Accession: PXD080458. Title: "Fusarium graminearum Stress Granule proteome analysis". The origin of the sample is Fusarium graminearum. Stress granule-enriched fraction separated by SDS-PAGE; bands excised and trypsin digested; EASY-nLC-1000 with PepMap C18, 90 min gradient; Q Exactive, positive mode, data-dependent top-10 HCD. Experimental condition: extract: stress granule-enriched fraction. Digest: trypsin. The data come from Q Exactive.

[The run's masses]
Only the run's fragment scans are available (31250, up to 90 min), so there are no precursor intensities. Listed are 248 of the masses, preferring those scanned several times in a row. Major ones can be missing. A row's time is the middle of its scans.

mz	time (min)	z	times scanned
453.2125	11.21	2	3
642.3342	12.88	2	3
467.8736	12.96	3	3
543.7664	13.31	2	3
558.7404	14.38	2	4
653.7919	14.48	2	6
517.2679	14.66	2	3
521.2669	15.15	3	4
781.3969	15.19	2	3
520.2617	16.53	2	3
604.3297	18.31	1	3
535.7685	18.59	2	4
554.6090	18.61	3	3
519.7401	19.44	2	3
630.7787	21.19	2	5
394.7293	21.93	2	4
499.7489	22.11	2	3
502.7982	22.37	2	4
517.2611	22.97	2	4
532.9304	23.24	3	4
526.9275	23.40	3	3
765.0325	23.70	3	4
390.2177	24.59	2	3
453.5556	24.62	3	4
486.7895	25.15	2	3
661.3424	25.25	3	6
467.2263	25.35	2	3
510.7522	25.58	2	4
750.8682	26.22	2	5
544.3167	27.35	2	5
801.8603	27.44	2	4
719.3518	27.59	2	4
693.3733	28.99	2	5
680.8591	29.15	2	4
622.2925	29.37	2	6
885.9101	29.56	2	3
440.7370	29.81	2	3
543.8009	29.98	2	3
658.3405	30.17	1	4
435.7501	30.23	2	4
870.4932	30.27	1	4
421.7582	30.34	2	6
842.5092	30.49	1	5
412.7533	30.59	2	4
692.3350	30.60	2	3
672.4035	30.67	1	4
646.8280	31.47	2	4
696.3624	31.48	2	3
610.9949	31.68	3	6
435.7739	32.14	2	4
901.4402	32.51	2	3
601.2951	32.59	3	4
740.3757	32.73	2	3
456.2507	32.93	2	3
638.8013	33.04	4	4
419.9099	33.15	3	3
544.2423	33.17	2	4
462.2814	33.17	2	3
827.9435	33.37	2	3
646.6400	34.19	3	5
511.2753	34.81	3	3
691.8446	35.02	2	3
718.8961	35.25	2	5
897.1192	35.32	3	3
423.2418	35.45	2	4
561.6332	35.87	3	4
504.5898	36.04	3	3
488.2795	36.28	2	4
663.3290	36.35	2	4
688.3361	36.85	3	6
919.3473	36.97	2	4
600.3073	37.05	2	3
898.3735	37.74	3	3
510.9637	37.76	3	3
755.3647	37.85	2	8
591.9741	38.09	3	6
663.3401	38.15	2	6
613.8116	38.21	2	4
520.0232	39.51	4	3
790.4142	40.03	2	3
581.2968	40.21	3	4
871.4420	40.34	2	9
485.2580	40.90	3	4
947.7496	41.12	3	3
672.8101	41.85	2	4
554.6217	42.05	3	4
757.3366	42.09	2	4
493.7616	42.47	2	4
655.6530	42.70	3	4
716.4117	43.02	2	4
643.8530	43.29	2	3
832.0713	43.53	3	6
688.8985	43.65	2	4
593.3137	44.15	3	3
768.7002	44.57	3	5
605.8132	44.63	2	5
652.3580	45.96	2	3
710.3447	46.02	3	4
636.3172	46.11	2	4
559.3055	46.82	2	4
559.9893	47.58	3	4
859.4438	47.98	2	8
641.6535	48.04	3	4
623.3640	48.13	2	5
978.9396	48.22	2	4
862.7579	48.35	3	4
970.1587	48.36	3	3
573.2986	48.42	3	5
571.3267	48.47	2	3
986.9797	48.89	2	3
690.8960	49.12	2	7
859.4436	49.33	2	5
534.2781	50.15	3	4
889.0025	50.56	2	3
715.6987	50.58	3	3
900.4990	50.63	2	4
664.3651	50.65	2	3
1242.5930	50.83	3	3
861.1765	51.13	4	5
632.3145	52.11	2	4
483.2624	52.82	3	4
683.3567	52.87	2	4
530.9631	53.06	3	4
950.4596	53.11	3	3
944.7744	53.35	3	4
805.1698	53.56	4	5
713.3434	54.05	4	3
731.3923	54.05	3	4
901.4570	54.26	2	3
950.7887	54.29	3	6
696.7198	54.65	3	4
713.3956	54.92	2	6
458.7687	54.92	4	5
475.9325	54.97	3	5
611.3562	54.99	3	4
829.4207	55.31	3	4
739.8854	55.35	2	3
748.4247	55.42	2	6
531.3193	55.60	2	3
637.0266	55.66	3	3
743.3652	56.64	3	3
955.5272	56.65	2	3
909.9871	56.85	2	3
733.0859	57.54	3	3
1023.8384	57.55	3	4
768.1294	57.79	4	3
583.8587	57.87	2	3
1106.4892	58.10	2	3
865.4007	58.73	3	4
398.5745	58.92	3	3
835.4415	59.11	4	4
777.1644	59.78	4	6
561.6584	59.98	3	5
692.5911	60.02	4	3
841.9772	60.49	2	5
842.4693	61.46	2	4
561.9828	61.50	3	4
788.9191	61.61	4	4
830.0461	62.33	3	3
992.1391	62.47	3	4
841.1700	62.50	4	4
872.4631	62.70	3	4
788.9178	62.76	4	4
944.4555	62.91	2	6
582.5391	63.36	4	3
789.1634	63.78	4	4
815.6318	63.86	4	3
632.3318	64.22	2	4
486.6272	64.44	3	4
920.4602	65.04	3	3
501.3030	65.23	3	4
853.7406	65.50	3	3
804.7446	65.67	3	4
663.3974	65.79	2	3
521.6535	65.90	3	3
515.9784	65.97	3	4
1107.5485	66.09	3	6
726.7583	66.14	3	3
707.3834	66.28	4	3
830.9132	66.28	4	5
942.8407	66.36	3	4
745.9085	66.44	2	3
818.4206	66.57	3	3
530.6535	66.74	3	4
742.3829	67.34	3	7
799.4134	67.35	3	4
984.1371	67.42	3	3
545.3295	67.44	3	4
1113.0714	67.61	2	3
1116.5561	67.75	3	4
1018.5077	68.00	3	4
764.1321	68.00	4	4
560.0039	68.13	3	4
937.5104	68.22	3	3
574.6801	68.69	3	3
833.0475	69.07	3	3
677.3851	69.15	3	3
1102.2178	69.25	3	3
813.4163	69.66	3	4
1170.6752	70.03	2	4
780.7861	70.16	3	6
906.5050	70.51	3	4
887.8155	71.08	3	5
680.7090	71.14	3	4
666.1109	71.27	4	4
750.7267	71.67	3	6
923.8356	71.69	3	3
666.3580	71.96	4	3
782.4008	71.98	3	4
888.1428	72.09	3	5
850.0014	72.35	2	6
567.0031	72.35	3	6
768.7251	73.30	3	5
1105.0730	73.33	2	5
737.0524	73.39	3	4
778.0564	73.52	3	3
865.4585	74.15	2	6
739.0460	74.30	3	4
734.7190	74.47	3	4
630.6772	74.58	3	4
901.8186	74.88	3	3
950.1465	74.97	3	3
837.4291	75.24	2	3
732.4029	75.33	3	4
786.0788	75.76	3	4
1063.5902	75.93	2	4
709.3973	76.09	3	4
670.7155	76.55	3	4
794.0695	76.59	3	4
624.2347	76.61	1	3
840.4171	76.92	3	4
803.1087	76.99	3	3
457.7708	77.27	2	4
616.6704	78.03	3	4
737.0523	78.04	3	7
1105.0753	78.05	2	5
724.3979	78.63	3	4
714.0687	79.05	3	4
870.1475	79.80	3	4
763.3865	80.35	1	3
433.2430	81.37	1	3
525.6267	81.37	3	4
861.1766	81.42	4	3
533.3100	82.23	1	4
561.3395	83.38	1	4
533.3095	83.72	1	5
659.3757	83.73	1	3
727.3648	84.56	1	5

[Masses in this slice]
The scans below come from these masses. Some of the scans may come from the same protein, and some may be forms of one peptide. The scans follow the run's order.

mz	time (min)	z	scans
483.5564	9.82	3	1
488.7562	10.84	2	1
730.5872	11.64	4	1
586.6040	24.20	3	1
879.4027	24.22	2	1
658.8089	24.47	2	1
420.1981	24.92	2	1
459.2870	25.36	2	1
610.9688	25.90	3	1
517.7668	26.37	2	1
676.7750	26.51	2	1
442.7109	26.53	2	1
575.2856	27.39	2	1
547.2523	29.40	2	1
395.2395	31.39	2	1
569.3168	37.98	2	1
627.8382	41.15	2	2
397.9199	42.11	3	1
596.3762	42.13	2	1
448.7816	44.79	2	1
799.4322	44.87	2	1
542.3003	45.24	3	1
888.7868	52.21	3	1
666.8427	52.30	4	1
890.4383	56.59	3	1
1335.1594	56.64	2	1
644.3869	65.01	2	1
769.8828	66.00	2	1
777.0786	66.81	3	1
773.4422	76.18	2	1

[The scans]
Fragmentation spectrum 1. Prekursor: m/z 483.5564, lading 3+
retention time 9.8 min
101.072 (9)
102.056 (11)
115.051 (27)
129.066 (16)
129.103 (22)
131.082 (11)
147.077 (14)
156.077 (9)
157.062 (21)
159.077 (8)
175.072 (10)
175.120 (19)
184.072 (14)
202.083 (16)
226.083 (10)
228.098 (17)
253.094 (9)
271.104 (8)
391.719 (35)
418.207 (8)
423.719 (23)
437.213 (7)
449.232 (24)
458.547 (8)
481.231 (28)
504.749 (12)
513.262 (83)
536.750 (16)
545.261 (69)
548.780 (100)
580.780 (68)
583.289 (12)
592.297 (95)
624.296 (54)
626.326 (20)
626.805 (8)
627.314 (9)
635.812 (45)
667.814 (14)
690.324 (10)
Marked peaks: 175.120 [y1], 690.324 [y6], 423.719 [y7^2+], 481.231 [y8^2+], 545.261 [y9^2+], 580.780 [y10^2+], 624.296 [y11^2+], 667.814 [y12^2+], 115.051 [b2], 202.083 [b3], 626.326 [y6-CH4SO], 391.719 [y7-CH4SO^2+], 449.232 [y8-CH4SO^2+], 513.262 [y9-CH4SO^2+], 536.750 [y9-NH3^2+], 548.780 [y10-CH4SO^2+], 592.297 [y11-CH4SO^2+], 635.812 [y12-CH4SO^2+], 184.072 [b3-H2O], 271.104 [b4-H2O], 101.072 [imm. Q]
ID: GGSSAQDRPSSPM[+15.9949]R (very high)
Protein: Uncharacterized protein (FUG_LOCUS258058, A0A4E9DX08, Gibberella zeae)

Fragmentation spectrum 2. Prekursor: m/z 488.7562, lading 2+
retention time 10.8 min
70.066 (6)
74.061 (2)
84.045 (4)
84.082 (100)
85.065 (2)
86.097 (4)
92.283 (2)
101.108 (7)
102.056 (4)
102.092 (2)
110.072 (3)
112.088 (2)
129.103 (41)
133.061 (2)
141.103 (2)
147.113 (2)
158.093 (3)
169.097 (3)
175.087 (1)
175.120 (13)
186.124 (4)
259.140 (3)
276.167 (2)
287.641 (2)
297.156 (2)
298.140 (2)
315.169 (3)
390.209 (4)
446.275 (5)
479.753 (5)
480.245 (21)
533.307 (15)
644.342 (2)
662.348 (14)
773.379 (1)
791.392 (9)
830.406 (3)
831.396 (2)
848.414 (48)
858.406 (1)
Marked peaks: 175.120 [y1], 276.167 [y2], 446.275 [y4], 533.307 [y5], 662.348 [y6], 791.392 [y7], 848.414 [y8], 186.124 [b2], 315.169 [b3], 158.093 [y1-NH3], 259.140 [y2-NH3], 644.342 [y6-H2O], 773.379 [y7-H2O], 830.406 [y8-H2O], 831.396 [y8-NH3], 169.097 [b2-NH3], 297.156 [b3-H2O], 298.140 [b3-NH3], 101.108 [a1], 479.753 [precursor-H2O^2+], 480.245 [precursor-NH3^2+], 74.061 [imm. T], 84.045 [imm. E-H2O], 84.082 [imm. K-NH3], 86.097 [imm. L/I], 102.056 [imm. E], 112.088 [imm. R-NH3]
ID: KGEESGLTR (very high)
Protein: Methyltransferase type 11 domain-containing protein (FUG_LOCUS35077, A0A2H3FJC3, Gibberella zeae)

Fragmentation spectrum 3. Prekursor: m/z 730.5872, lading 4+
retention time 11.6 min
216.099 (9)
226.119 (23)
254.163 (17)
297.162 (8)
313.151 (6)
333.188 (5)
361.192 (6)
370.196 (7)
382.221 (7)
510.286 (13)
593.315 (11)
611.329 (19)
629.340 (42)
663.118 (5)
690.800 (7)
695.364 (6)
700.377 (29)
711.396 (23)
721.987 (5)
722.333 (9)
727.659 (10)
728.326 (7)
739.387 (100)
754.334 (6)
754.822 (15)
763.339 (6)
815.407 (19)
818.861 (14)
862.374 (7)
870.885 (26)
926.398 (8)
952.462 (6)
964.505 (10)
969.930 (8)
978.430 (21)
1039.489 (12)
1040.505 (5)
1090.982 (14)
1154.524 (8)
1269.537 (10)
Marked peaks: 333.188 [y3], 629.340 [y6], 700.377 [y7], 815.407 [y8], 952.462 [y9], 1039.489 [y10], 1154.524 [y11], 1269.537 [y12], 763.339 [y14^2+], 870.885 [y16^2+], 978.430 [y18^2+], 1090.982 [y20^2+], 727.659 [y20^3+], 254.163 [b2], 382.221 [b3], 510.286 [b4], 611.329 [b5], 739.387 [b6], 370.196 [b6^2+], 964.505 [b8], 690.800 [y13-NH3^2+], 754.334 [y14-H2O^2+], 754.822 [y14-NH3^2+], 818.861 [y15-NH3^2+], 862.374 [y16-NH3^2+], 926.398 [y17-NH3^2+], 593.315 [b5-H2O], 297.162 [b5-H2O^2+], 361.192 [b6-H2O^2+], 711.396 [a6], 216.099 [internal QS], 226.119 [internal PQ], 313.151 [internal PQS]
ID: RPQQTQPQSQSQQQDDSHDAPQAASR (very high)
Protein: non-specific serine/threonine protein kinase (FUG_LOCUS179125, A0A2H3H2Y4, Gibberella zeae)

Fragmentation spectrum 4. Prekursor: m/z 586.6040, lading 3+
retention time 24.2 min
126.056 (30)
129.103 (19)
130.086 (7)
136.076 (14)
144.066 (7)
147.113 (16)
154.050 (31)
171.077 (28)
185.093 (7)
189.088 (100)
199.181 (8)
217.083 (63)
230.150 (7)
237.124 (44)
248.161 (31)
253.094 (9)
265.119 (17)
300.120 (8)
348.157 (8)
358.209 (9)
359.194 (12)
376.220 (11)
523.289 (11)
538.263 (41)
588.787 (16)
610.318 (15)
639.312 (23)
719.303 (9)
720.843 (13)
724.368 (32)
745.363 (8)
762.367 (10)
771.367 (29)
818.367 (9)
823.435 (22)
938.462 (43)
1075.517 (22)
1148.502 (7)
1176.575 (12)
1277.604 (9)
Marked peaks: 147.113 [y1], 248.161 [y2], 376.220 [y3], 523.289 [y4], 610.318 [y5], 724.368 [y6], 823.435 [y7], 938.462 [y8], 1075.517 [y9], 538.263 [y9^2+], 1176.575 [y10], 588.787 [y10^2+], 1277.604 [y11], 639.312 [y11^2+], 720.843 [y12^2+], 771.367 [y13^2+], 217.083 [b2], 129.103 [y1-H2O], 130.086 [y1-NH3], 230.150 [y2-H2O], 358.209 [y3-H2O], 359.194 [y3-NH3], 762.367 [y13-H2O^2+], 300.120 [b3-H2O], 189.088 [a2], 237.124 [internal TY-CO], 253.094 [internal HD], 265.119 [internal TY], 136.076 [imm. Y]
ID: SETYTTHDVNSFQTK (very high)
Protein: Uncharacterized protein (FUG_LOCUS258058, A0A4E9DX08, Gibberella zeae)

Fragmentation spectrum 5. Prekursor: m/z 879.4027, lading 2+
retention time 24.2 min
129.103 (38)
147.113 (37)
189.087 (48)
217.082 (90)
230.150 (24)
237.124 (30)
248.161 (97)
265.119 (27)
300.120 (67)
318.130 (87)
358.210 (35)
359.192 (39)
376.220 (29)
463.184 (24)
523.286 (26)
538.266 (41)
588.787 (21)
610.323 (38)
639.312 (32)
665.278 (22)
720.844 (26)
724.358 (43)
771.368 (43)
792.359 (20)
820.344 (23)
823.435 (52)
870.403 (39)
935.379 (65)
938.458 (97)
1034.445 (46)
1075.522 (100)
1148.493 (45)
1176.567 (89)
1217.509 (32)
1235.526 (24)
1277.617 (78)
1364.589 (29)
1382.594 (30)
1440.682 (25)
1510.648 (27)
Same neutral mass as scan 4, in a different charge state and at about the same time. The peaks in common include that scan's y9, y9^2+, y10, y10^2+, y11, y11^2+, y12^2+ and y13^2+.
Marked peaks: 147.113 [y1], 248.161 [y2], 376.220 [y3], 523.286 [y4], 610.323 [y5], 724.358 [y6], 823.435 [y7], 938.458 [y8], 1075.522 [y9], 538.266 [y9^2+], 1176.567 [y10], 588.787 [y10^2+], 1277.617 [y11], 639.312 [y11^2+], 1440.682 [y12], 720.844 [y12^2+], 771.368 [y13^2+], 217.082 [b2], 318.130 [b3], 820.344 [b7], 935.379 [b8], 1034.445 [b9], 1148.493 [b10], 1235.526 [b11], 1382.594 [b12], 1510.648 [b13], 129.103 [y1-H2O], 230.150 [y2-H2O], 358.210 [y3-H2O], 359.192 [y3-NH3], 300.120 [b3-H2O], 463.184 [b4-H2O], 665.278 [b6-H2O], 1217.509 [b11-H2O], 1364.589 [b12-H2O], 189.087 [a2], 792.359 [a7], 870.403 [precursor-H2O^2+], 237.124 [internal TY-CO], 265.119 [internal TY]
ID: SETYTTHDVNSFQTK (very high)
Protein: Uncharacterized protein (FUG_LOCUS258058, A0A4E9DX08, Gibberella zeae)

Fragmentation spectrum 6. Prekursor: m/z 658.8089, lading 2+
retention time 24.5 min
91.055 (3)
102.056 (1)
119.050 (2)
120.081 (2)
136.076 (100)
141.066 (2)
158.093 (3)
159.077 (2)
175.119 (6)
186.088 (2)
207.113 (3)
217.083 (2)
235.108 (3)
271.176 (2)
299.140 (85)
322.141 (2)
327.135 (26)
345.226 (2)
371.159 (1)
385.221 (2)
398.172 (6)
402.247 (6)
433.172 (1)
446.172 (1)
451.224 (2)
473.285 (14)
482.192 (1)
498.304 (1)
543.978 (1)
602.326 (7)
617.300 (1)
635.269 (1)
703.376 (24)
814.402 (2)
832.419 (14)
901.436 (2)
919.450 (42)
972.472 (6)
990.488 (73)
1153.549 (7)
Marked peaks: 175.119 [y1], 345.226 [y3], 402.247 [y4], 473.285 [y5], 602.326 [y6], 703.376 [y7], 832.419 [y8], 919.450 [y9], 990.488 [y10], 1153.549 [y11], 327.135 [b2], 398.172 [b3], 158.093 [y1-NH3], 271.176 [y2-NH3], 385.221 [y4-NH3], 814.402 [y8-H2O], 901.436 [y9-H2O], 451.224 [y9-H2O^2+], 972.472 [y10-H2O], 299.140 [a2], 141.066 [internal AS-H2O], 159.077 [internal AS], 186.088 [internal AGG], 207.113 [internal YA-CO], 217.083 [internal SE], 235.108 [internal YA], 322.141 [internal YAS], 102.056 [imm. E], 136.076 [imm. Y]
ID: YYASETEAGGIR (very high)
Protein: Uncharacterized protein (FUG_LOCUS258058, A0A4E9DX08, Gibberella zeae)

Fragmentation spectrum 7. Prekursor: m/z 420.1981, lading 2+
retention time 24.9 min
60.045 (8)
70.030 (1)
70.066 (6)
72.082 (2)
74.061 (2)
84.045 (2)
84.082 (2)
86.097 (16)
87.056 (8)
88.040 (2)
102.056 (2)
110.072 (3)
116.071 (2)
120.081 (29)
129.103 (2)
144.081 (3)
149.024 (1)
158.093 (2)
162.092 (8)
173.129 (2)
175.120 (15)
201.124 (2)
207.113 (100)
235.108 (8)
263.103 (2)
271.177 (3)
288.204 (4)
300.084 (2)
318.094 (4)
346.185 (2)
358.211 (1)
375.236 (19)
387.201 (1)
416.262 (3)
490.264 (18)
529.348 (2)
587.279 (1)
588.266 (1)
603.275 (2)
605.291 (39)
Marked peaks: 175.120 [y1], 288.204 [y2], 375.236 [y3], 490.264 [y4], 605.291 [y5], 235.108 [b2], 158.093 [y1-NH3], 271.177 [y2-NH3], 358.211 [y3-NH3], 587.279 [y5-H2O], 588.266 [y5-NH3], 60.045 [a1], 207.113 [a2], 173.129 [internal SI-CO], 201.124 [internal SI], 263.103 [internal FD], 300.084 [internal DDS-H2O], 318.094 [internal DDS], 86.097 [imm. L/I], 88.040 [imm. D], 120.081 [imm. F]
ID: SFDDSIR (very high)
Protein: Uncharacterized protein (FUG_LOCUS258058, A0A4E9DX08, Gibberella zeae)

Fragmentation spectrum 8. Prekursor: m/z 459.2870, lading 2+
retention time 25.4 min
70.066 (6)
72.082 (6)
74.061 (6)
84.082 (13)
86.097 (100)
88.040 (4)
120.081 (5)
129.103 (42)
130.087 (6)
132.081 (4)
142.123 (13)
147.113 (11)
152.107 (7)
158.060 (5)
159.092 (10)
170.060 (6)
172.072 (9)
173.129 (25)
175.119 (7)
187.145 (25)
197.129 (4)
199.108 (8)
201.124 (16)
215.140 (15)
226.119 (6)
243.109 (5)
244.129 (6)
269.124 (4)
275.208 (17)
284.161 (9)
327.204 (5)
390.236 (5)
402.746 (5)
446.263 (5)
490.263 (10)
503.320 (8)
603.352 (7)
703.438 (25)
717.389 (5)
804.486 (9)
Marked peaks: 147.113 [y1], 275.208 [y2], 390.236 [y3], 503.320 [y4], 703.438 [y6], 804.486 [y7], 402.746 [y7^2+], 215.140 [b2], 129.103 [y1-H2O], 130.087 [y1-NH3], 197.129 [b2-H2O], 284.161 [b3-H2O], 187.145 [a2], 173.129 [internal SL-CO], 201.124 [internal SL], 244.129 [internal DK], 74.061 [imm. T], 84.082 [imm. K-NH3], 86.097 [imm. L/I], 88.040 [imm. D]
ID: LTSLLDKK (very high)
Protein: Uncharacterized protein (FUG_LOCUS258058, A0A4E9DX08, Gibberella zeae)

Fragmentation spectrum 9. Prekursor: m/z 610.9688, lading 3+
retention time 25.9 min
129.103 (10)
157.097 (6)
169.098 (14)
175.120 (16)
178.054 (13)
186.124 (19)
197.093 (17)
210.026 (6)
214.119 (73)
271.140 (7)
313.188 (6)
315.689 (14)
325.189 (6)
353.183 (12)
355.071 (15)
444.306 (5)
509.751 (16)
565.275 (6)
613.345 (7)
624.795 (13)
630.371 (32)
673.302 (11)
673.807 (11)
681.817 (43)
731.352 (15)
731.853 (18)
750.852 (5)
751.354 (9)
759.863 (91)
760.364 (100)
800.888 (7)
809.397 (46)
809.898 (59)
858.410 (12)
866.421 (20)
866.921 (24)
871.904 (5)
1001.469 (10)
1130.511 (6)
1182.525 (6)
Marked peaks: 175.120 [y1], 444.306 [y3], 630.371 [y5], 315.689 [y5^2+], 509.751 [y9^2+], 624.795 [y11^2+], 681.817 [y12^2+], 731.352 [y13^2+], 759.863 [y14^2+], 809.397 [y15^2+], 866.421 [y16^2+], 214.119 [b2], 313.188 [b3], 613.345 [y5-NH3], 1001.469 [y9-NH3], 1130.511 [y10-NH3], 673.302 [y12-NH3^2+], 750.852 [y14-H2O^2+], 751.354 [y14-NH3^2+], 800.888 [y15-NH3^2+], 197.093 [b2-NH3], 353.183 [b4-NH3], 186.124 [a2], 129.103 [internal VG-CO], 157.097 [internal VG], 271.140 [internal NVG], 673.807 [y12-NH3^2+ M+1], 731.853 [y13^2+ M+1], 760.364 [y14^2+ M+1], 809.898 [y15^2+ M+1], 866.921 [y16^2+ M+1]
ID: VNVGVNTEGSEDGELRR (very high)
Protein: Methyltransferase type 11 domain-containing protein (FUG_LOCUS35077, A0A2H3FJC3, Gibberella zeae)

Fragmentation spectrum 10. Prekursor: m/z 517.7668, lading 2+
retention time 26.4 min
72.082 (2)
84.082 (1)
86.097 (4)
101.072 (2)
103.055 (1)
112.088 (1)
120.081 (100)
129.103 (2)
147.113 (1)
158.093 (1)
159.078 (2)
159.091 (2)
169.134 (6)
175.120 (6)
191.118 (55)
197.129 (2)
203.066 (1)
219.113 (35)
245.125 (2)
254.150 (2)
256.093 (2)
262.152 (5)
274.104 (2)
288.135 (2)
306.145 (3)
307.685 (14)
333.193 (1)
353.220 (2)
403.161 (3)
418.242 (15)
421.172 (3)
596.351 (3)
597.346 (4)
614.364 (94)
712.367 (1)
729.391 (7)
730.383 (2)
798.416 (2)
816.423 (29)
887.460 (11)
Marked peaks: 175.120 [y1], 262.152 [y2], 418.242 [y4], 614.364 [y6], 307.685 [y6^2+], 729.391 [y7], 816.423 [y8], 887.460 [y9], 219.113 [b2], 306.145 [b3], 421.172 [b4], 158.093 [y1-NH3], 245.125 [y2-NH3], 596.351 [y6-H2O], 712.367 [y7-NH3], 798.416 [y8-H2O], 288.135 [b3-H2O], 403.161 [b4-H2O], 191.118 [a2], 159.078 [internal AS], 169.134 [internal PV-CO], 197.129 [internal PV], 203.066 [internal SD], 254.150 [internal PVG], 256.093 [internal ASD-H2O], 274.104 [internal ASD], 353.220 [internal PVGV], 72.082 [imm. V], 112.088 [imm. R-NH3], 120.081 [imm. F]
ID: FASDPVGVSR (very high)
Protein: Uncharacterized protein (FUG_LOCUS258058, A0A4E9DX08, Gibberella zeae)

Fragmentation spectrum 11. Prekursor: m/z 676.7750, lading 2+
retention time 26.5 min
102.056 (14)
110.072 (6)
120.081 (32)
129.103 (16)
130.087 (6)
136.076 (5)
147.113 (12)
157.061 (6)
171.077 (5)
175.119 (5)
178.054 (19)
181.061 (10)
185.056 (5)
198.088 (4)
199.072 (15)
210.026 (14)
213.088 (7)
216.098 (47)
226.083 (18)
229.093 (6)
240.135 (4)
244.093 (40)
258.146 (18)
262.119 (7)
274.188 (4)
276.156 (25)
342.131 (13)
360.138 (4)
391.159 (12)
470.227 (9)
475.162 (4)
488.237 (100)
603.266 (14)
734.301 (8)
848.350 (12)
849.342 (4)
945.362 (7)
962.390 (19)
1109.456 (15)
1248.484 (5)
Marked peaks: 147.113 [y1], 276.156 [y2], 488.237 [y4], 603.266 [y5], 734.301 [y6], 848.350 [y7], 962.390 [y8], 1109.456 [y9], 244.093 [b2], 391.159 [b3], 129.103 [y1-H2O], 130.087 [y1-NH3], 258.146 [y2-H2O], 470.227 [y4-H2O], 945.362 [y8-NH3], 226.083 [b2-H2O], 216.098 [a2], 213.088 [internal DP], 229.093 [internal NN], 262.119 [internal FN], 342.131 [internal PDE], 475.162 [internal NNMD], 102.056 [imm. E], 120.081 [imm. F]
ID: NEFNNMDPDEK (very high)
Protein: Uncharacterized protein (FUG_LOCUS258058, A0A4E9DX08, Gibberella zeae)

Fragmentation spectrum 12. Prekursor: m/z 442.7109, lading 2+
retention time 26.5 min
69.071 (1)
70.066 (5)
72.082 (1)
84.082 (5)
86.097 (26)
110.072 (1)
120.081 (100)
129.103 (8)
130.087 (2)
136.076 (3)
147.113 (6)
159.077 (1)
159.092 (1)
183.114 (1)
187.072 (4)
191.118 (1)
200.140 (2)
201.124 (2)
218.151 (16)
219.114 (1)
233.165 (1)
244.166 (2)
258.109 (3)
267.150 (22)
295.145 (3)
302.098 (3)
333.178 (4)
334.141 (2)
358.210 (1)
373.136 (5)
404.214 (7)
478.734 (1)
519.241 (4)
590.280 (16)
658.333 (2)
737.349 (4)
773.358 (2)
Marked peaks: 147.113 [y1], 218.151 [y2], 333.178 [y3], 404.214 [y4], 519.241 [y5], 590.280 [y6], 737.349 [y7], 295.145 [b2], 129.103 [y1-H2O], 130.087 [y1-NH3], 200.140 [y2-H2O], 201.124 [y2-NH3], 267.150 [a2], 159.077 [internal AD-CO], 187.072 [internal AD], 191.118 [internal FA-CO], 219.114 [internal FA], 258.109 [internal ADA], 302.098 [internal DAD], 334.141 [internal FAD], 373.136 [internal ADAD], 84.082 [imm. K-NH3], 120.081 [imm. F]
ID: FFADADAK (very high)
Protein: Uncharacterized protein (FUG_LOCUS258058, A0A4E9DX08, Gibberella zeae)

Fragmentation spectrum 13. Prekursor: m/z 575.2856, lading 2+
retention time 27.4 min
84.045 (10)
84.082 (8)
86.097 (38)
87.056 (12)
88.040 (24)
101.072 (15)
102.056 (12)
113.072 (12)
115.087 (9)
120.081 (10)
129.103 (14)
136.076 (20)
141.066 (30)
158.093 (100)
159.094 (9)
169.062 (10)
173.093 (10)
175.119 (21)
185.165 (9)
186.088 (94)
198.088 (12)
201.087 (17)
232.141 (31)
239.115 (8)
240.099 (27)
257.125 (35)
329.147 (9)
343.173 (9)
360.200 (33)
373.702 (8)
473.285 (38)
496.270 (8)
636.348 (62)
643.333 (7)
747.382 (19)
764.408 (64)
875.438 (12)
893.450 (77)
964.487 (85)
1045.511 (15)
Marked peaks: 175.119 [y1], 232.141 [y2], 360.200 [y3], 473.285 [y4], 636.348 [y5], 764.408 [y6], 893.450 [y7], 964.487 [y8], 186.088 [b2], 257.125 [b3], 343.173 [y3-NH3], 747.382 [y6-NH3], 875.438 [y7-H2O], 169.062 [b2-NH3], 239.115 [b3-H2O], 240.099 [b3-NH3], 87.056 [a1], 158.093 [a2], 173.093 [internal AE-CO], 201.087 [internal AE], 329.147 [internal AEQ], 84.045 [imm. E-H2O], 86.097 [imm. L/I], 101.072 [imm. Q], 102.056 [imm. E], 136.076 [imm. Y], 159.094 [a2 M+1]
ID: NAAEQYLQGR (very high)
Protein: Uncharacterized protein (FUG_LOCUS258058, A0A4E9DX08, Gibberella zeae)

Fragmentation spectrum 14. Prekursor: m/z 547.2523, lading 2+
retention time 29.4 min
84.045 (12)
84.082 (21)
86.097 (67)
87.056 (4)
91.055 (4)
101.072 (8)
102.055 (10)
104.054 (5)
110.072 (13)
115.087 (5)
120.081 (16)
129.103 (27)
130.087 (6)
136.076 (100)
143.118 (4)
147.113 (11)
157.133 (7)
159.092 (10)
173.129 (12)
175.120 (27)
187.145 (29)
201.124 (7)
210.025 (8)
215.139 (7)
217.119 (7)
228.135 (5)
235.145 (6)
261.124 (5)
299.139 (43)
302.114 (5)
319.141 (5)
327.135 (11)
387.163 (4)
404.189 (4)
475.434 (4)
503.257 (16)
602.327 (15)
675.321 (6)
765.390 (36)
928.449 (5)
Marked peaks: no assignments
ID: unidentified

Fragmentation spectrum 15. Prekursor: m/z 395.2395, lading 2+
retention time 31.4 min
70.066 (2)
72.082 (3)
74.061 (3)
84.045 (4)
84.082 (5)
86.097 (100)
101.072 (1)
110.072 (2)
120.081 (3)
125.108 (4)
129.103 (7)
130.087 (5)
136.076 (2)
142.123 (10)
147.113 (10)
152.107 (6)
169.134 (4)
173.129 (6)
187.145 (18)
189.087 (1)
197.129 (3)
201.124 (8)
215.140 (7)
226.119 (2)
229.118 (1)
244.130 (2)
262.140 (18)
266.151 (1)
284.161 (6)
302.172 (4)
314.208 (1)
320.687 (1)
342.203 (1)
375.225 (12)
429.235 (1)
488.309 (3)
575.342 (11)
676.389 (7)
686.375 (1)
Compared with scan 8, this peptide measures about 128.09 Da lighter. Recurring here: that scan's b2 and y1. Shifted by that mass: scan 8's y3 to 262.140 (y2 here), y4 to 375.225 (y3 here), y6 to 575.342 (y5 here), y7 to 676.389 (y6 here).
Marked peaks: 147.113 [y1], 262.140 [y2], 375.225 [y3], 488.309 [y4], 575.342 [y5], 676.389 [y6], 215.140 [b2], 302.172 [b3], 129.103 [y1-H2O], 130.087 [y1-NH3], 244.130 [y2-H2O], 197.129 [b2-H2O], 284.161 [b3-H2O], 187.145 [a2], 173.129 [internal SL-CO], 189.087 [internal TS], 201.124 [internal SL], 229.118 [internal LD], 314.208 [internal SLL], 342.203 [internal LLD], 429.235 [internal SLLD], 74.061 [imm. T], 84.082 [imm. K-NH3], 86.097 [imm. L/I]
ID: LTSLLDK (very high)
Protein: Uncharacterized protein (FUG_LOCUS258058, A0A4E9DX08, Gibberella zeae)

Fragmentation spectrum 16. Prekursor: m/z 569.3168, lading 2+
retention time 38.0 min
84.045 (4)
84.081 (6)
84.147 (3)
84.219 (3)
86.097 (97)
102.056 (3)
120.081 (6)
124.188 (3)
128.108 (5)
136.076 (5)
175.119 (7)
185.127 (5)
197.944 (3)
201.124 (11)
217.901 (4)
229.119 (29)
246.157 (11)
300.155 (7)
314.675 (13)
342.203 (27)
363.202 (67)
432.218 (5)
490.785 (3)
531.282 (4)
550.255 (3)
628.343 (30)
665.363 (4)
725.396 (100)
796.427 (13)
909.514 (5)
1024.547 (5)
Marked peaks: 175.119 [y1], 246.157 [y2], 432.218 [y4], 628.343 [y6], 314.675 [y6^2+], 725.396 [y7], 363.202 [y7^2+], 796.427 [y8], 909.514 [y9], 1024.547 [y10], 229.119 [b2], 342.203 [b3], 201.124 [a2], 185.127 [internal LA], 300.155 [internal DLA], 84.045 [imm. E-H2O], 86.097 [imm. L/I], 102.056 [imm. E]
ID: IDLAPPVGEAR (very high)
Protein: Methyltransferase type 11 domain-containing protein (FUG_LOCUS35077, A0A2H3FJC3, Gibberella zeae)

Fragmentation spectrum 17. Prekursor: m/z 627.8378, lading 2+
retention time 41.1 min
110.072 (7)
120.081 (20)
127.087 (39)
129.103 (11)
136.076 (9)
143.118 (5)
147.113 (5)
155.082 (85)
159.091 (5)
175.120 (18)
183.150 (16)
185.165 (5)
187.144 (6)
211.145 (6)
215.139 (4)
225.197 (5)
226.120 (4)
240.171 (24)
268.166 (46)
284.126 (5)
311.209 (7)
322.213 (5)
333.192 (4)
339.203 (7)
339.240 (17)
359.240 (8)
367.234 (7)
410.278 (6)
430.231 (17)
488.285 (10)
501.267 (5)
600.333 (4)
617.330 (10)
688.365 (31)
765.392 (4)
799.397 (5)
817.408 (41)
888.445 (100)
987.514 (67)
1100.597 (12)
Marked peaks: 175.120 [y1], 359.240 [y3], 488.285 [y4], 617.330 [y5], 688.365 [y6], 817.408 [y7], 888.445 [y8], 987.514 [y9], 1100.597 [y10], 155.082 [b2], 268.166 [b3], 367.234 [b4], 799.397 [y7-H2O], 127.087 [a2], 240.171 [a3], 339.240 [a4], 183.150 [internal PI-CO], 211.145 [internal PI]
ID: GPIVAEAEEAIR (very high)
Protein: Uncharacterized protein (FUG_LOCUS258058, A0A4E9DX08, Gibberella zeae)

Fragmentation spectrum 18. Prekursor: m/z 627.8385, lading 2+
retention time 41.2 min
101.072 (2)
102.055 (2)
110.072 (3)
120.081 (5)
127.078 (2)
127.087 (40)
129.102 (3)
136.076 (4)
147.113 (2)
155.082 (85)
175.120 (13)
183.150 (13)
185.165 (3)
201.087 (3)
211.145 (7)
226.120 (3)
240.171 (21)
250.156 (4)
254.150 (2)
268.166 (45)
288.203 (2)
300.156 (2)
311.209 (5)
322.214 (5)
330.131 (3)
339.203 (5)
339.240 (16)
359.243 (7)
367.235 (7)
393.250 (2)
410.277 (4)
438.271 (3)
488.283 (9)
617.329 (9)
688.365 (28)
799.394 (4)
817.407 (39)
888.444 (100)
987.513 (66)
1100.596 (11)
The same precursor as scan 17 and at about the same time. Shared peaks include scan 17's y3, y4, y5, y6, y7, y8, y9 and y10.
Marked peaks: 175.120 [y1], 288.203 [y2], 359.243 [y3], 488.283 [y4], 617.329 [y5], 688.365 [y6], 817.407 [y7], 888.444 [y8], 987.513 [y9], 1100.596 [y10], 155.082 [b2], 268.166 [b3], 367.235 [b4], 438.271 [b5], 799.394 [y7-H2O], 250.156 [b3-H2O], 127.087 [a2], 240.171 [a3], 339.240 [a4], 410.277 [a5], 183.150 [internal PI-CO], 201.087 [internal AE], 211.145 [internal PI], 300.156 [internal VAE], 330.131 [internal EAE], 102.055 [imm. E]
ID: GPIVAEAEEAIR (very high)
Protein: Uncharacterized protein (FUG_LOCUS258058, A0A4E9DX08, Gibberella zeae)

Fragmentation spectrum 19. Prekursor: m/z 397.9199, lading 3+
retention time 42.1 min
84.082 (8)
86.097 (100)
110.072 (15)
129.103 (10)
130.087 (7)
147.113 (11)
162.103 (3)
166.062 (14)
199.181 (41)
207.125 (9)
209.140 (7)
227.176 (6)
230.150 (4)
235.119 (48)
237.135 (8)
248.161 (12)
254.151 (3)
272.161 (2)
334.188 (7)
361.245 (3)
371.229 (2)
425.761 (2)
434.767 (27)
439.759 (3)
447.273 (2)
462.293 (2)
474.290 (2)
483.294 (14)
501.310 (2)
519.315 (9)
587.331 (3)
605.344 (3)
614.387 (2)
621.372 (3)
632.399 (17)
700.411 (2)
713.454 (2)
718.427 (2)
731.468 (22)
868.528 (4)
Marked peaks: 147.113 [y1], 248.161 [y2], 361.245 [y3], 462.293 [y4], 519.315 [y5], 632.399 [y6], 731.468 [y7], 868.528 [y8], 434.767 [y8^2+], 483.294 [y9^2+], 227.176 [b2], 129.103 [y1-H2O], 130.087 [y1-NH3], 230.150 [y2-H2O], 614.387 [y6-H2O], 713.454 [y7-H2O], 425.761 [y8-H2O^2+], 474.290 [y9-H2O^2+], 199.181 [a2], 207.125 [internal PH-CO], 209.140 [internal HV-CO], 235.119 [internal PH], 237.135 [internal HV], 254.151 [internal LGT-H2O], 272.161 [internal LGT], 334.188 [internal PHV], 371.229 [internal VLGT], 447.273 [internal LPHV], 605.344 [internal PHVLGT], 84.082 [imm. K-NH3], 86.097 [imm. L/I], 110.072 [imm. H]
ID: LLPHVLGTLTK (very high)
Protein: Methyltransferase type 11 domain-containing protein (FUG_LOCUS35077, A0A2H3FJC3, Gibberella zeae)

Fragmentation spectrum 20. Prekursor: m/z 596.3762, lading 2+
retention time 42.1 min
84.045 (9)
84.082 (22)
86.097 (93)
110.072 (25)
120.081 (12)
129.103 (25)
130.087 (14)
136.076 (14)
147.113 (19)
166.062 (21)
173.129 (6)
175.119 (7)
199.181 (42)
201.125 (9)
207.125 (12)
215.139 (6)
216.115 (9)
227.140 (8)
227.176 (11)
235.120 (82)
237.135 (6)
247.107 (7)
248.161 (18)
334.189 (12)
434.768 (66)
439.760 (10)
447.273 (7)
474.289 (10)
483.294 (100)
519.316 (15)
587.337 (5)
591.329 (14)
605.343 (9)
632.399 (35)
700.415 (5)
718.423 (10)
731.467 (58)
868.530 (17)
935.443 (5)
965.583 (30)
The same neutral mass as scan 19, in a different charge state and at about the same time. Shared peaks include that scan's y1, y2, y5, y6, y7, y8, y8^2+ and y9^2+.
Marked peaks: 147.113 [y1], 248.161 [y2], 519.316 [y5], 632.399 [y6], 731.467 [y7], 868.530 [y8], 434.768 [y8^2+], 965.583 [y9], 483.294 [y9^2+], 227.176 [b2], 129.103 [y1-H2O], 130.087 [y1-NH3], 474.289 [y9-H2O^2+], 199.181 [a2], 207.125 [internal PH-CO], 215.139 [internal TL], 235.120 [internal PH], 237.135 [internal HV], 334.189 [internal PHV], 447.273 [internal LPHV], 605.343 [internal PHVLGT], 84.082 [imm. K-NH3], 86.097 [imm. L/I], 110.072 [imm. H]
ID: LLPHVLGTLTK (very high)
Protein: Methyltransferase type 11 domain-containing protein (FUG_LOCUS35077, A0A2H3FJC3, Gibberella zeae)

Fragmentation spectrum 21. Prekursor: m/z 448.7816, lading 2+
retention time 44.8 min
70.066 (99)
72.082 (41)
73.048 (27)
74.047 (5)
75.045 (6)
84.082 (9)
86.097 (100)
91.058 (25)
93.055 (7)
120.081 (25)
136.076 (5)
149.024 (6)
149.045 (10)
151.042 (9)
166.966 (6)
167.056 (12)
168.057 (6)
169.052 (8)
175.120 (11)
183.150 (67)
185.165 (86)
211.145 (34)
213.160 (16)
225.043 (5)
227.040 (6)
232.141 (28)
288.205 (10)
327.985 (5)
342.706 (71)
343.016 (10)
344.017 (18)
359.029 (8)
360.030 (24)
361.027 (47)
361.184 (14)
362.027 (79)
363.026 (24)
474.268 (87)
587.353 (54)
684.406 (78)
Marked peaks: 175.120 [y1], 232.141 [y2], 361.184 [y3], 474.268 [y4], 587.353 [y5], 684.406 [y6], 342.706 [y6^2+], 213.160 [b2], 185.165 [a2], 183.150 [internal IP-CO], 211.145 [internal IP], 70.066 [imm. P], 72.082 [imm. V], 86.097 [imm. L/I]
ID: VIPLLEGR (very high)
Protein: Methyltransferase type 11 domain-containing protein (FUG_LOCUS35077, A0A2H3FJC3, Gibberella zeae)

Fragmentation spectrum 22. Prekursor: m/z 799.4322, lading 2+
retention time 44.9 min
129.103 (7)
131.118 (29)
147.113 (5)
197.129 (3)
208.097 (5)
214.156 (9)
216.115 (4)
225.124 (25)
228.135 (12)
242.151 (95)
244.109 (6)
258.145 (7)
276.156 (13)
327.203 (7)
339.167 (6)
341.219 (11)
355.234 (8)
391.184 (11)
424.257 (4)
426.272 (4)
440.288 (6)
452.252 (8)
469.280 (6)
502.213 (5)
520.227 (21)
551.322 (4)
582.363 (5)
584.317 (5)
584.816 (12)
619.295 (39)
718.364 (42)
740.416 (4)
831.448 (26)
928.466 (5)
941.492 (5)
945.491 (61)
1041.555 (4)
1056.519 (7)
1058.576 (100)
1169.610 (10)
Marked peaks: no assignments
ID: no confident match

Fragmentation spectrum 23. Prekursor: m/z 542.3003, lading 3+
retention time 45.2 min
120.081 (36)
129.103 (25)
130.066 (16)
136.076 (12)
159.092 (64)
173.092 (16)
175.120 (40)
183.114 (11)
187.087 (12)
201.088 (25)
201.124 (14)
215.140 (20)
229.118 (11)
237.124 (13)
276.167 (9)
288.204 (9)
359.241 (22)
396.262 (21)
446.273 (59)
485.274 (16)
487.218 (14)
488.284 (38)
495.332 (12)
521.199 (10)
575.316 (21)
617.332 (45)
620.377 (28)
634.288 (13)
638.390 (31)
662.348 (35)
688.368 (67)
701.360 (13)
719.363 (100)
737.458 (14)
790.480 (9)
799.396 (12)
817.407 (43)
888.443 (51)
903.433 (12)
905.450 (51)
Against scan 18, the neutral mass is about 370.22 Da heavier. The peaks in common include that scan's y1, y2, y3, y4, y5, y6, y7 and y8. Shifted by that mass: scan 18's b3 to 638.390 (b6 here), b4 to 737.458 (b7 here).
Marked peaks: 175.120 [y1], 288.204 [y2], 359.241 [y3], 488.284 [y4], 617.332 [y5], 688.368 [y6], 817.407 [y7], 888.443 [y8], 638.390 [b6], 737.458 [b7], 799.396 [y7-H2O], 620.377 [b6-H2O], 790.480 [b8-H2O], 215.140 [a2], 173.092 [internal AE-CO], 201.088 [internal AE], 396.262 [internal LKGP]
ID: ELKGPIVAEAEEAIR (very high)
Protein: Uncharacterized protein (FUG_LOCUS258058, A0A4E9DX08, Gibberella zeae)

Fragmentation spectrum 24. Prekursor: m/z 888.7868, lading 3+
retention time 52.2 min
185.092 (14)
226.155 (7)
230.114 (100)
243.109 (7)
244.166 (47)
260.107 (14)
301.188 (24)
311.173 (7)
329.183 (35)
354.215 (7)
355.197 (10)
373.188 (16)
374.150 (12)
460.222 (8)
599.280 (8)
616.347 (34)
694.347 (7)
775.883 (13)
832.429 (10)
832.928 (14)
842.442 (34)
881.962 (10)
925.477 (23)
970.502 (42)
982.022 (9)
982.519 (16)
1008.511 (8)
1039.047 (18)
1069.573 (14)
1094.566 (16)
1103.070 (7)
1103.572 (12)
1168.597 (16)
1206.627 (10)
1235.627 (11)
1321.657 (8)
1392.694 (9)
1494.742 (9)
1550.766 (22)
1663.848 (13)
Marked peaks: 244.166 [y2], 616.347 [y5], 842.442 [y7], 970.502 [y9], 1069.573 [y10], 1206.627 [y11], 1321.657 [y12], 1392.694 [y13], 1550.766 [y15], 775.883 [y15^2+], 1663.848 [y16], 832.429 [y16^2+], 881.962 [y17^2+], 925.477 [y18^2+], 982.022 [y19^2+], 1039.047 [y20^2+], 1103.070 [y21^2+], 1168.597 [y22^2+], 230.114 [b3], 329.183 [b4], 460.222 [b5], 226.155 [y2-H2O], 354.215 [y3-H2O], 355.197 [y3-NH3], 1094.566 [y21-NH3^2+], 311.173 [b4-H2O], 301.188 [a4], 243.109 [internal QN], 260.107 [internal MQ], 373.188 [internal PFQ], 374.150 [internal MQN], 599.280 [internal PEPFQ], 832.928 [y16^2+ M+1], 982.519 [y19^2+ M+1], 1103.572 [y21^2+ M+1]
ID: SAAVMQNLSVLGTADHVGAPEPFQPK (very high)
Protein: Uncharacterized protein (FUG_LOCUS258058, A0A4E9DX08, Gibberella zeae)

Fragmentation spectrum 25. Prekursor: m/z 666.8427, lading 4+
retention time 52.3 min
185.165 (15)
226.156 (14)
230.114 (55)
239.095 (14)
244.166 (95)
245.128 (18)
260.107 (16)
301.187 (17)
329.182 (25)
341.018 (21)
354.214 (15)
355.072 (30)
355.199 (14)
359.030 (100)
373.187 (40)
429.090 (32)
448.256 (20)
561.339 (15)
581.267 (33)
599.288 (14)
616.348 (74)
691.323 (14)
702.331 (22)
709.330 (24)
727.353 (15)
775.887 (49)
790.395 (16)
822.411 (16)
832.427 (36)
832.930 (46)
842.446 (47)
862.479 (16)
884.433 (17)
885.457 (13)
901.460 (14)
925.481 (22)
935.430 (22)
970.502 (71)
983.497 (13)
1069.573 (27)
The same neutral mass as scan 24, at another charge and at about the same time. Recurring here: that scan's y2, y5, y7, y9, y10, y15^2+, y16^2+ and y18^2+.
Marked peaks: 244.166 [y2], 616.348 [y5], 842.446 [y7], 970.502 [y9], 1069.573 [y10], 775.887 [y15^2+], 832.427 [y16^2+], 925.481 [y18^2+], 230.114 [b3], 329.182 [b4], 702.331 [b7], 226.156 [y2-H2O], 354.214 [y3-H2O], 355.199 [y3-NH3], 884.433 [b9-H2O], 983.497 [b10-H2O], 301.187 [a4], 245.128 [internal PF], 260.107 [internal MQ], 373.187 [internal PFQ], 599.288 [internal PEPFQ], 832.930 [y16^2+ M+1]
ID: SAAVMQNLSVLGTADHVGAPEPFQPK (high)
Protein: Uncharacterized protein (FUG_LOCUS258058, A0A4E9DX08, Gibberella zeae)

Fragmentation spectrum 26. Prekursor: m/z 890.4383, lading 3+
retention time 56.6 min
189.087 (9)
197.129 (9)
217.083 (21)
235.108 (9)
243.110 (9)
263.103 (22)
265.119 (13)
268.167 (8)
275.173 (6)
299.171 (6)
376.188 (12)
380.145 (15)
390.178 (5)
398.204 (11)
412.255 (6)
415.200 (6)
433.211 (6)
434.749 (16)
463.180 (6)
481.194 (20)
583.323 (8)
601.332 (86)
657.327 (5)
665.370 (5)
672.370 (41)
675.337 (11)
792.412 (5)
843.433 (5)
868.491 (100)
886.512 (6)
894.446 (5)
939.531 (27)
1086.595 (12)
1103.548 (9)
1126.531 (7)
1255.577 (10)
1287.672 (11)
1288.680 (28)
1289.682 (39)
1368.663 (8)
Marked peaks: 275.173 [y3], 601.332 [y7], 672.370 [y8], 868.491 [y10], 434.749 [y10^2+], 939.531 [y11], 1086.595 [y12], 217.083 [b2], 380.145 [b3], 481.194 [b4], 583.323 [y7-H2O], 463.180 [b4-H2O], 189.087 [a2], 197.129 [internal PV], 235.108 [internal SF], 243.110 [internal NQ], 265.119 [internal YT], 268.167 [internal APV], 390.178 [internal NQF], 398.204 [internal PGTAA], 433.211 [internal TPSF], 675.337 [internal PSFTLE]
ID: SEYTPSFTLESVNQFAPVAPGTAAGK (high)
Protein: Uncharacterized protein (FUG_LOCUS258058, A0A4E9DX08, Gibberella zeae)

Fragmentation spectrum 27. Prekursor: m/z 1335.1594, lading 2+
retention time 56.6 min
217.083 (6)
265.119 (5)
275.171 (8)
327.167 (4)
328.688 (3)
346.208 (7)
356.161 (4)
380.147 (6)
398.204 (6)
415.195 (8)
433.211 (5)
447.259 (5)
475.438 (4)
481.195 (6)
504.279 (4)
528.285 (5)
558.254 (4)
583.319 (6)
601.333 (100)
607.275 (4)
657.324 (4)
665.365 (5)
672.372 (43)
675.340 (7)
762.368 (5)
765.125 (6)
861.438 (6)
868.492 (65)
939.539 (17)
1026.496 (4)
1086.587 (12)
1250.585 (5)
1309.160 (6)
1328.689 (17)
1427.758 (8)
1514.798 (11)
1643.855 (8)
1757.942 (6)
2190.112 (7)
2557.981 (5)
Same neutral mass as scan 26, at another charge and at about the same time. Shared peaks include scan 26's b3, b4, y3, y7, y8, y10, y11 and y12.
Marked peaks: 275.171 [y3], 346.208 [y4], 447.259 [y5], 504.279 [y6], 601.333 [y7], 672.372 [y8], 868.492 [y10], 939.539 [y11], 1086.587 [y12], 1328.689 [y14], 1427.758 [y15], 1514.798 [y16], 1643.855 [y17], 217.083 [b2], 380.147 [b3], 481.195 [b4], 1026.496 [b9], 583.319 [y7-H2O], 265.119 [internal YT], 327.167 [internal APGT], 398.204 [internal PGTAA], 433.211 [internal TPSF], 675.340 [internal PSFTLE]
ID: SEYTPSFTLESVNQFAPVAPGTAAGK (very high)
Protein: Uncharacterized protein (FUG_LOCUS258058, A0A4E9DX08, Gibberella zeae)

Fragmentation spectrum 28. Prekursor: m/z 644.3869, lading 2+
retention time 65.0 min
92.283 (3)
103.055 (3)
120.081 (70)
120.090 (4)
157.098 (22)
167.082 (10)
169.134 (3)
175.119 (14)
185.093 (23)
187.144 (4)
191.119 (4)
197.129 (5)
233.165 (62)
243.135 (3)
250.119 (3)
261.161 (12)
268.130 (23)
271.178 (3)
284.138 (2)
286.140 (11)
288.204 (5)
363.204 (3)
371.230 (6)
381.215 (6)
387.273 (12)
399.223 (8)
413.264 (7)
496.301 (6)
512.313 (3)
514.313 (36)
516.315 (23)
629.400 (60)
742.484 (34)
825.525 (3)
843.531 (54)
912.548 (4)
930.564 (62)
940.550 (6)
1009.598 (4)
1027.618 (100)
Marked peaks: 175.119 [y1], 288.204 [y2], 387.273 [y3], 516.315 [y4], 629.400 [y5], 742.484 [y6], 843.531 [y7], 930.564 [y8], 1027.618 [y9], 514.313 [y9^2+], 261.161 [b2], 271.178 [y2-NH3], 825.525 [y7-H2O], 413.264 [y7-H2O^2+], 912.548 [y8-H2O], 1009.598 [y9-H2O], 233.165 [a2], 157.098 [internal PS-CO], 167.082 [internal PS-H2O], 185.093 [internal PS], 243.135 [internal LE], 268.130 [internal PST-H2O], 286.140 [internal PST], 399.223 [internal LPST], 512.313 [internal PSTIL], 120.081 [imm. F]
ID: FLPSTILEVIR (very high)
Protein: Methyltransferase type 11 domain-containing protein (FUG_LOCUS35077, A0A2H3FJC3, Gibberella zeae)

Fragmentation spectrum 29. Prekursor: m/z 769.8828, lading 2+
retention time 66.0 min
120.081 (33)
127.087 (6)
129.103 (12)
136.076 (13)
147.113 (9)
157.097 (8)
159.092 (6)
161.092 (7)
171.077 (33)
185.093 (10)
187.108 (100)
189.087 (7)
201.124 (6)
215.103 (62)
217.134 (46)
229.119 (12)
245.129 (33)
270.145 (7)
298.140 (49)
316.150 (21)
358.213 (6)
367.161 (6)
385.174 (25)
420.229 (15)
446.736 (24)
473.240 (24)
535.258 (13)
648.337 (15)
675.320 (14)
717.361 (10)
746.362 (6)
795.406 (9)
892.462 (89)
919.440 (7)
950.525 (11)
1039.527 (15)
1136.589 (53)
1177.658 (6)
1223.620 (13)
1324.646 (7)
Marked peaks: 147.113 [y1], 420.229 [y4], 535.258 [y5], 648.337 [y6], 795.406 [y7], 892.462 [y8], 446.736 [y8^2+], 1039.527 [y9], 1136.589 [y10], 1223.620 [y11], 1324.646 [y12], 215.103 [b2], 316.150 [b3], 129.103 [y1-H2O], 201.124 [y2-NH3], 298.140 [b3-H2O], 385.174 [b4-H2O], 187.108 [a2], 157.097 [internal SP-CO], 161.092 [internal TS-CO], 171.077 [internal TS-H2O], 185.093 [internal SP], 189.087 [internal TS], 217.134 [internal PF-CO], 229.119 [internal LD], 245.129 [internal PF], 358.213 [internal PFL], 473.240 [internal PFLD], 675.320 [internal PFLDMA], 717.361 [internal PFPFLD], 120.081 [imm. F]
ID: DVTSPFPFLDMAAK (very high)
Protein: non-specific serine/threonine protein kinase (FUG_LOCUS179125, A0A2H3H2Y4, Gibberella zeae)

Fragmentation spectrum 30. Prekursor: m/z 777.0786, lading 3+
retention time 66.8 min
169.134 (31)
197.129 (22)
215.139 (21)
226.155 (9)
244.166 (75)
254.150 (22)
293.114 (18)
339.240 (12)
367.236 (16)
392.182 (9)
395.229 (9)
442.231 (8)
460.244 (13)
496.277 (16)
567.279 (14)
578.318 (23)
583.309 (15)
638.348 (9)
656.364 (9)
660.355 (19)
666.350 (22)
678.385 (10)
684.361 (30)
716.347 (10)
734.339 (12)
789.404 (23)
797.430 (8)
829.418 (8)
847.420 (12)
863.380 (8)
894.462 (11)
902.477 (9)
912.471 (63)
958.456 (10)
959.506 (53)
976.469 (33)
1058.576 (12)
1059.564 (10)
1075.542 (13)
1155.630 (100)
Marked peaks: 244.166 [y2], 460.244 [y4], 660.355 [y6], 789.404 [y7], 902.477 [y8], 959.506 [y9], 1058.576 [y10], 1155.630 [y11], 578.318 [y11^2+], 684.361 [b7], 847.420 [b8], 976.469 [b9], 1075.542 [b10], 226.155 [y2-H2O], 442.231 [y4-H2O], 395.229 [b4-H2O], 567.279 [b6-H2O], 666.350 [b7-H2O], 829.418 [b8-H2O], 958.456 [b9-H2O], 215.139 [a2], 656.364 [a7], 169.134 [internal VP-CO], 197.129 [internal VP], 254.150 [internal PVG], 293.114 [internal YE], 367.236 [internal PVGI], 392.182 [internal VYE], 496.277 [internal PVGIE], 583.309 [internal PVGIES]
ID: EIGLDGVYEVVPVGIESITDPK (very high)
Protein: Methyltransferase type 11 domain-containing protein (FUG_LOCUS35077, A0A2H3FJC3, Gibberella zeae)

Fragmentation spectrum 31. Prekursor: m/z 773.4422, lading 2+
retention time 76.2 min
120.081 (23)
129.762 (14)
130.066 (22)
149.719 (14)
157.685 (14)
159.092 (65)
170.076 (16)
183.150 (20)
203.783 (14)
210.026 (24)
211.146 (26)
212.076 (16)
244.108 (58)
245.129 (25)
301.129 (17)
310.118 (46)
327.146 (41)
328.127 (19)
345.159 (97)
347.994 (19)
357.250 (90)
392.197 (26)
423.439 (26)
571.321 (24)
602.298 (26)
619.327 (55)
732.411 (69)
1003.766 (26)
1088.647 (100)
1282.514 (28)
Marked peaks: 357.250 [y3], 1088.647 [y9], 244.108 [b2], 345.159 [b3], 327.146 [b3-H2O], 183.150 [internal LP-CO], 211.146 [internal LP], 245.129 [internal PF], 392.197 [internal PFF], 619.327 [internal PFFLN], 732.411 [internal PFFLNI], 120.081 [imm. F], 159.092 [imm. W]
ID: WGTLPFFLNIPLK (high)
Protein: Chitobiosyldiphosphodolichol beta-mannosyltransferase (FUG_LOCUS187850, A0A2H3FRF0, Gibberella zeae)

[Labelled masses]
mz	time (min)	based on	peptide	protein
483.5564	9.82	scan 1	GGSSAQDRPSSPM[+15.9949]R	Uncharacterized protein (A0A4E9DX08)
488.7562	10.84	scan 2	KGEESGLTR	Methyltransferase type 11 domain-containing protein (A0A2H3FJC3)
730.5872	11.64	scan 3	RPQQTQPQSQSQQQDDSHDAPQAASR	non-specific serine/threonine protein kinase (A0A2H3H2Y4)
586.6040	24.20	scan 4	SETYTTHDVNSFQTK	Uncharacterized protein (A0A4E9DX08)
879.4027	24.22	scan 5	SETYTTHDVNSFQTK	Uncharacterized protein (A0A4E9DX08)
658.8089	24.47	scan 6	YYASETEAGGIR	Uncharacterized protein (A0A4E9DX08)
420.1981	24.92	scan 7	SFDDSIR	Uncharacterized protein (A0A4E9DX08)
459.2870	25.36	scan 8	LTSLLDKK	Uncharacterized protein (A0A4E9DX08)
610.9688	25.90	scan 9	VNVGVNTEGSEDGELRR	Methyltransferase type 11 domain-containing protein (A0A2H3FJC3)
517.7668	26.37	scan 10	FASDPVGVSR	Uncharacterized protein (A0A4E9DX08)
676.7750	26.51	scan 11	NEFNNMDPDEK	Uncharacterized protein (A0A4E9DX08)
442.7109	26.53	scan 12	FFADADAK	Uncharacterized protein (A0A4E9DX08)
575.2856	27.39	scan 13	NAAEQYLQGR	Uncharacterized protein (A0A4E9DX08)
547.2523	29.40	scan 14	not assigned	-
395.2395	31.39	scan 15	LTSLLDK	Uncharacterized protein (A0A4E9DX08)
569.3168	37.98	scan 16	IDLAPPVGEAR	Methyltransferase type 11 domain-containing protein (A0A2H3FJC3)
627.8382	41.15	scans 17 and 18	GPIVAEAEEAIR	Uncharacterized protein (A0A4E9DX08)
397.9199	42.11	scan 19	LLPHVLGTLTK	Methyltransferase type 11 domain-containing protein (A0A2H3FJC3)
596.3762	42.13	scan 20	LLPHVLGTLTK	Methyltransferase type 11 domain-containing protein (A0A2H3FJC3)
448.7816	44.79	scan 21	VIPLLEGR	Methyltransferase type 11 domain-containing protein (A0A2H3FJC3)
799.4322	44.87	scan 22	not assigned	-
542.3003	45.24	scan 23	ELKGPIVAEAEEAIR	Uncharacterized protein (A0A4E9DX08)
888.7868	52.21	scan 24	SAAVMQNLSVLGTADHVGAPEPFQPK	Uncharacterized protein (A0A4E9DX08)
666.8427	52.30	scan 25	SAAVMQNLSVLGTADHVGAPEPFQPK	Uncharacterized protein (A0A4E9DX08)
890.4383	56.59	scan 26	SEYTPSFTLESVNQFAPVAPGTAAGK	Uncharacterized protein (A0A4E9DX08)
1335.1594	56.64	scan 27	SEYTPSFTLESVNQFAPVAPGTAAGK	Uncharacterized protein (A0A4E9DX08)
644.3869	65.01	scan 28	FLPSTILEVIR	Methyltransferase type 11 domain-containing protein (A0A2H3FJC3)
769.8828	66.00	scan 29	DVTSPFPFLDMAAK	non-specific serine/threonine protein kinase (A0A2H3H2Y4)
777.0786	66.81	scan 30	EIGLDGVYEVVPVGIESITDPK	Methyltransferase type 11 domain-containing protein (A0A2H3FJC3)
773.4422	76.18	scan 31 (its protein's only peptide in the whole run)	WGTLPFFLNIPLK	Chitobiosyldiphosphodolichol beta-mannosyltransferase (A0A2H3FRF0) (rests on one peptide)

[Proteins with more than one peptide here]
- Scans 1, 4, 5, 6, 7, 8, 10, 11, 12, 13, 15, 17, 18, 23, 24, 25, 26 and 27: 14 peptides of Uncharacterized protein (FUG_LOCUS258058, A0A4E9DX08, Gibberella zeae). These scans cover residues 89-102, 157-174, 179-260, 267-281, 298-307 and 313-335 of its 346 residues.
- Scans 2, 9, 16, 19, 20, 21, 28 and 30: 7 peptides of Methyltransferase type 11 domain-containing protein (FUG_LOCUS35077, A0A2H3FJC3, Gibberella zeae). These scans cover residues 27-37, 74-81, 117-133, 135-143, 163-184, 280-290 and 293-303 of its 303 residues.
- Scans 3 and 29: 2 peptides of non-specific serine/threonine protein kinase (FUG_LOCUS179125, A0A2H3H2Y4, Gibberella zeae). These scans cover residues 22-47 and 689-702 of its 711 residues.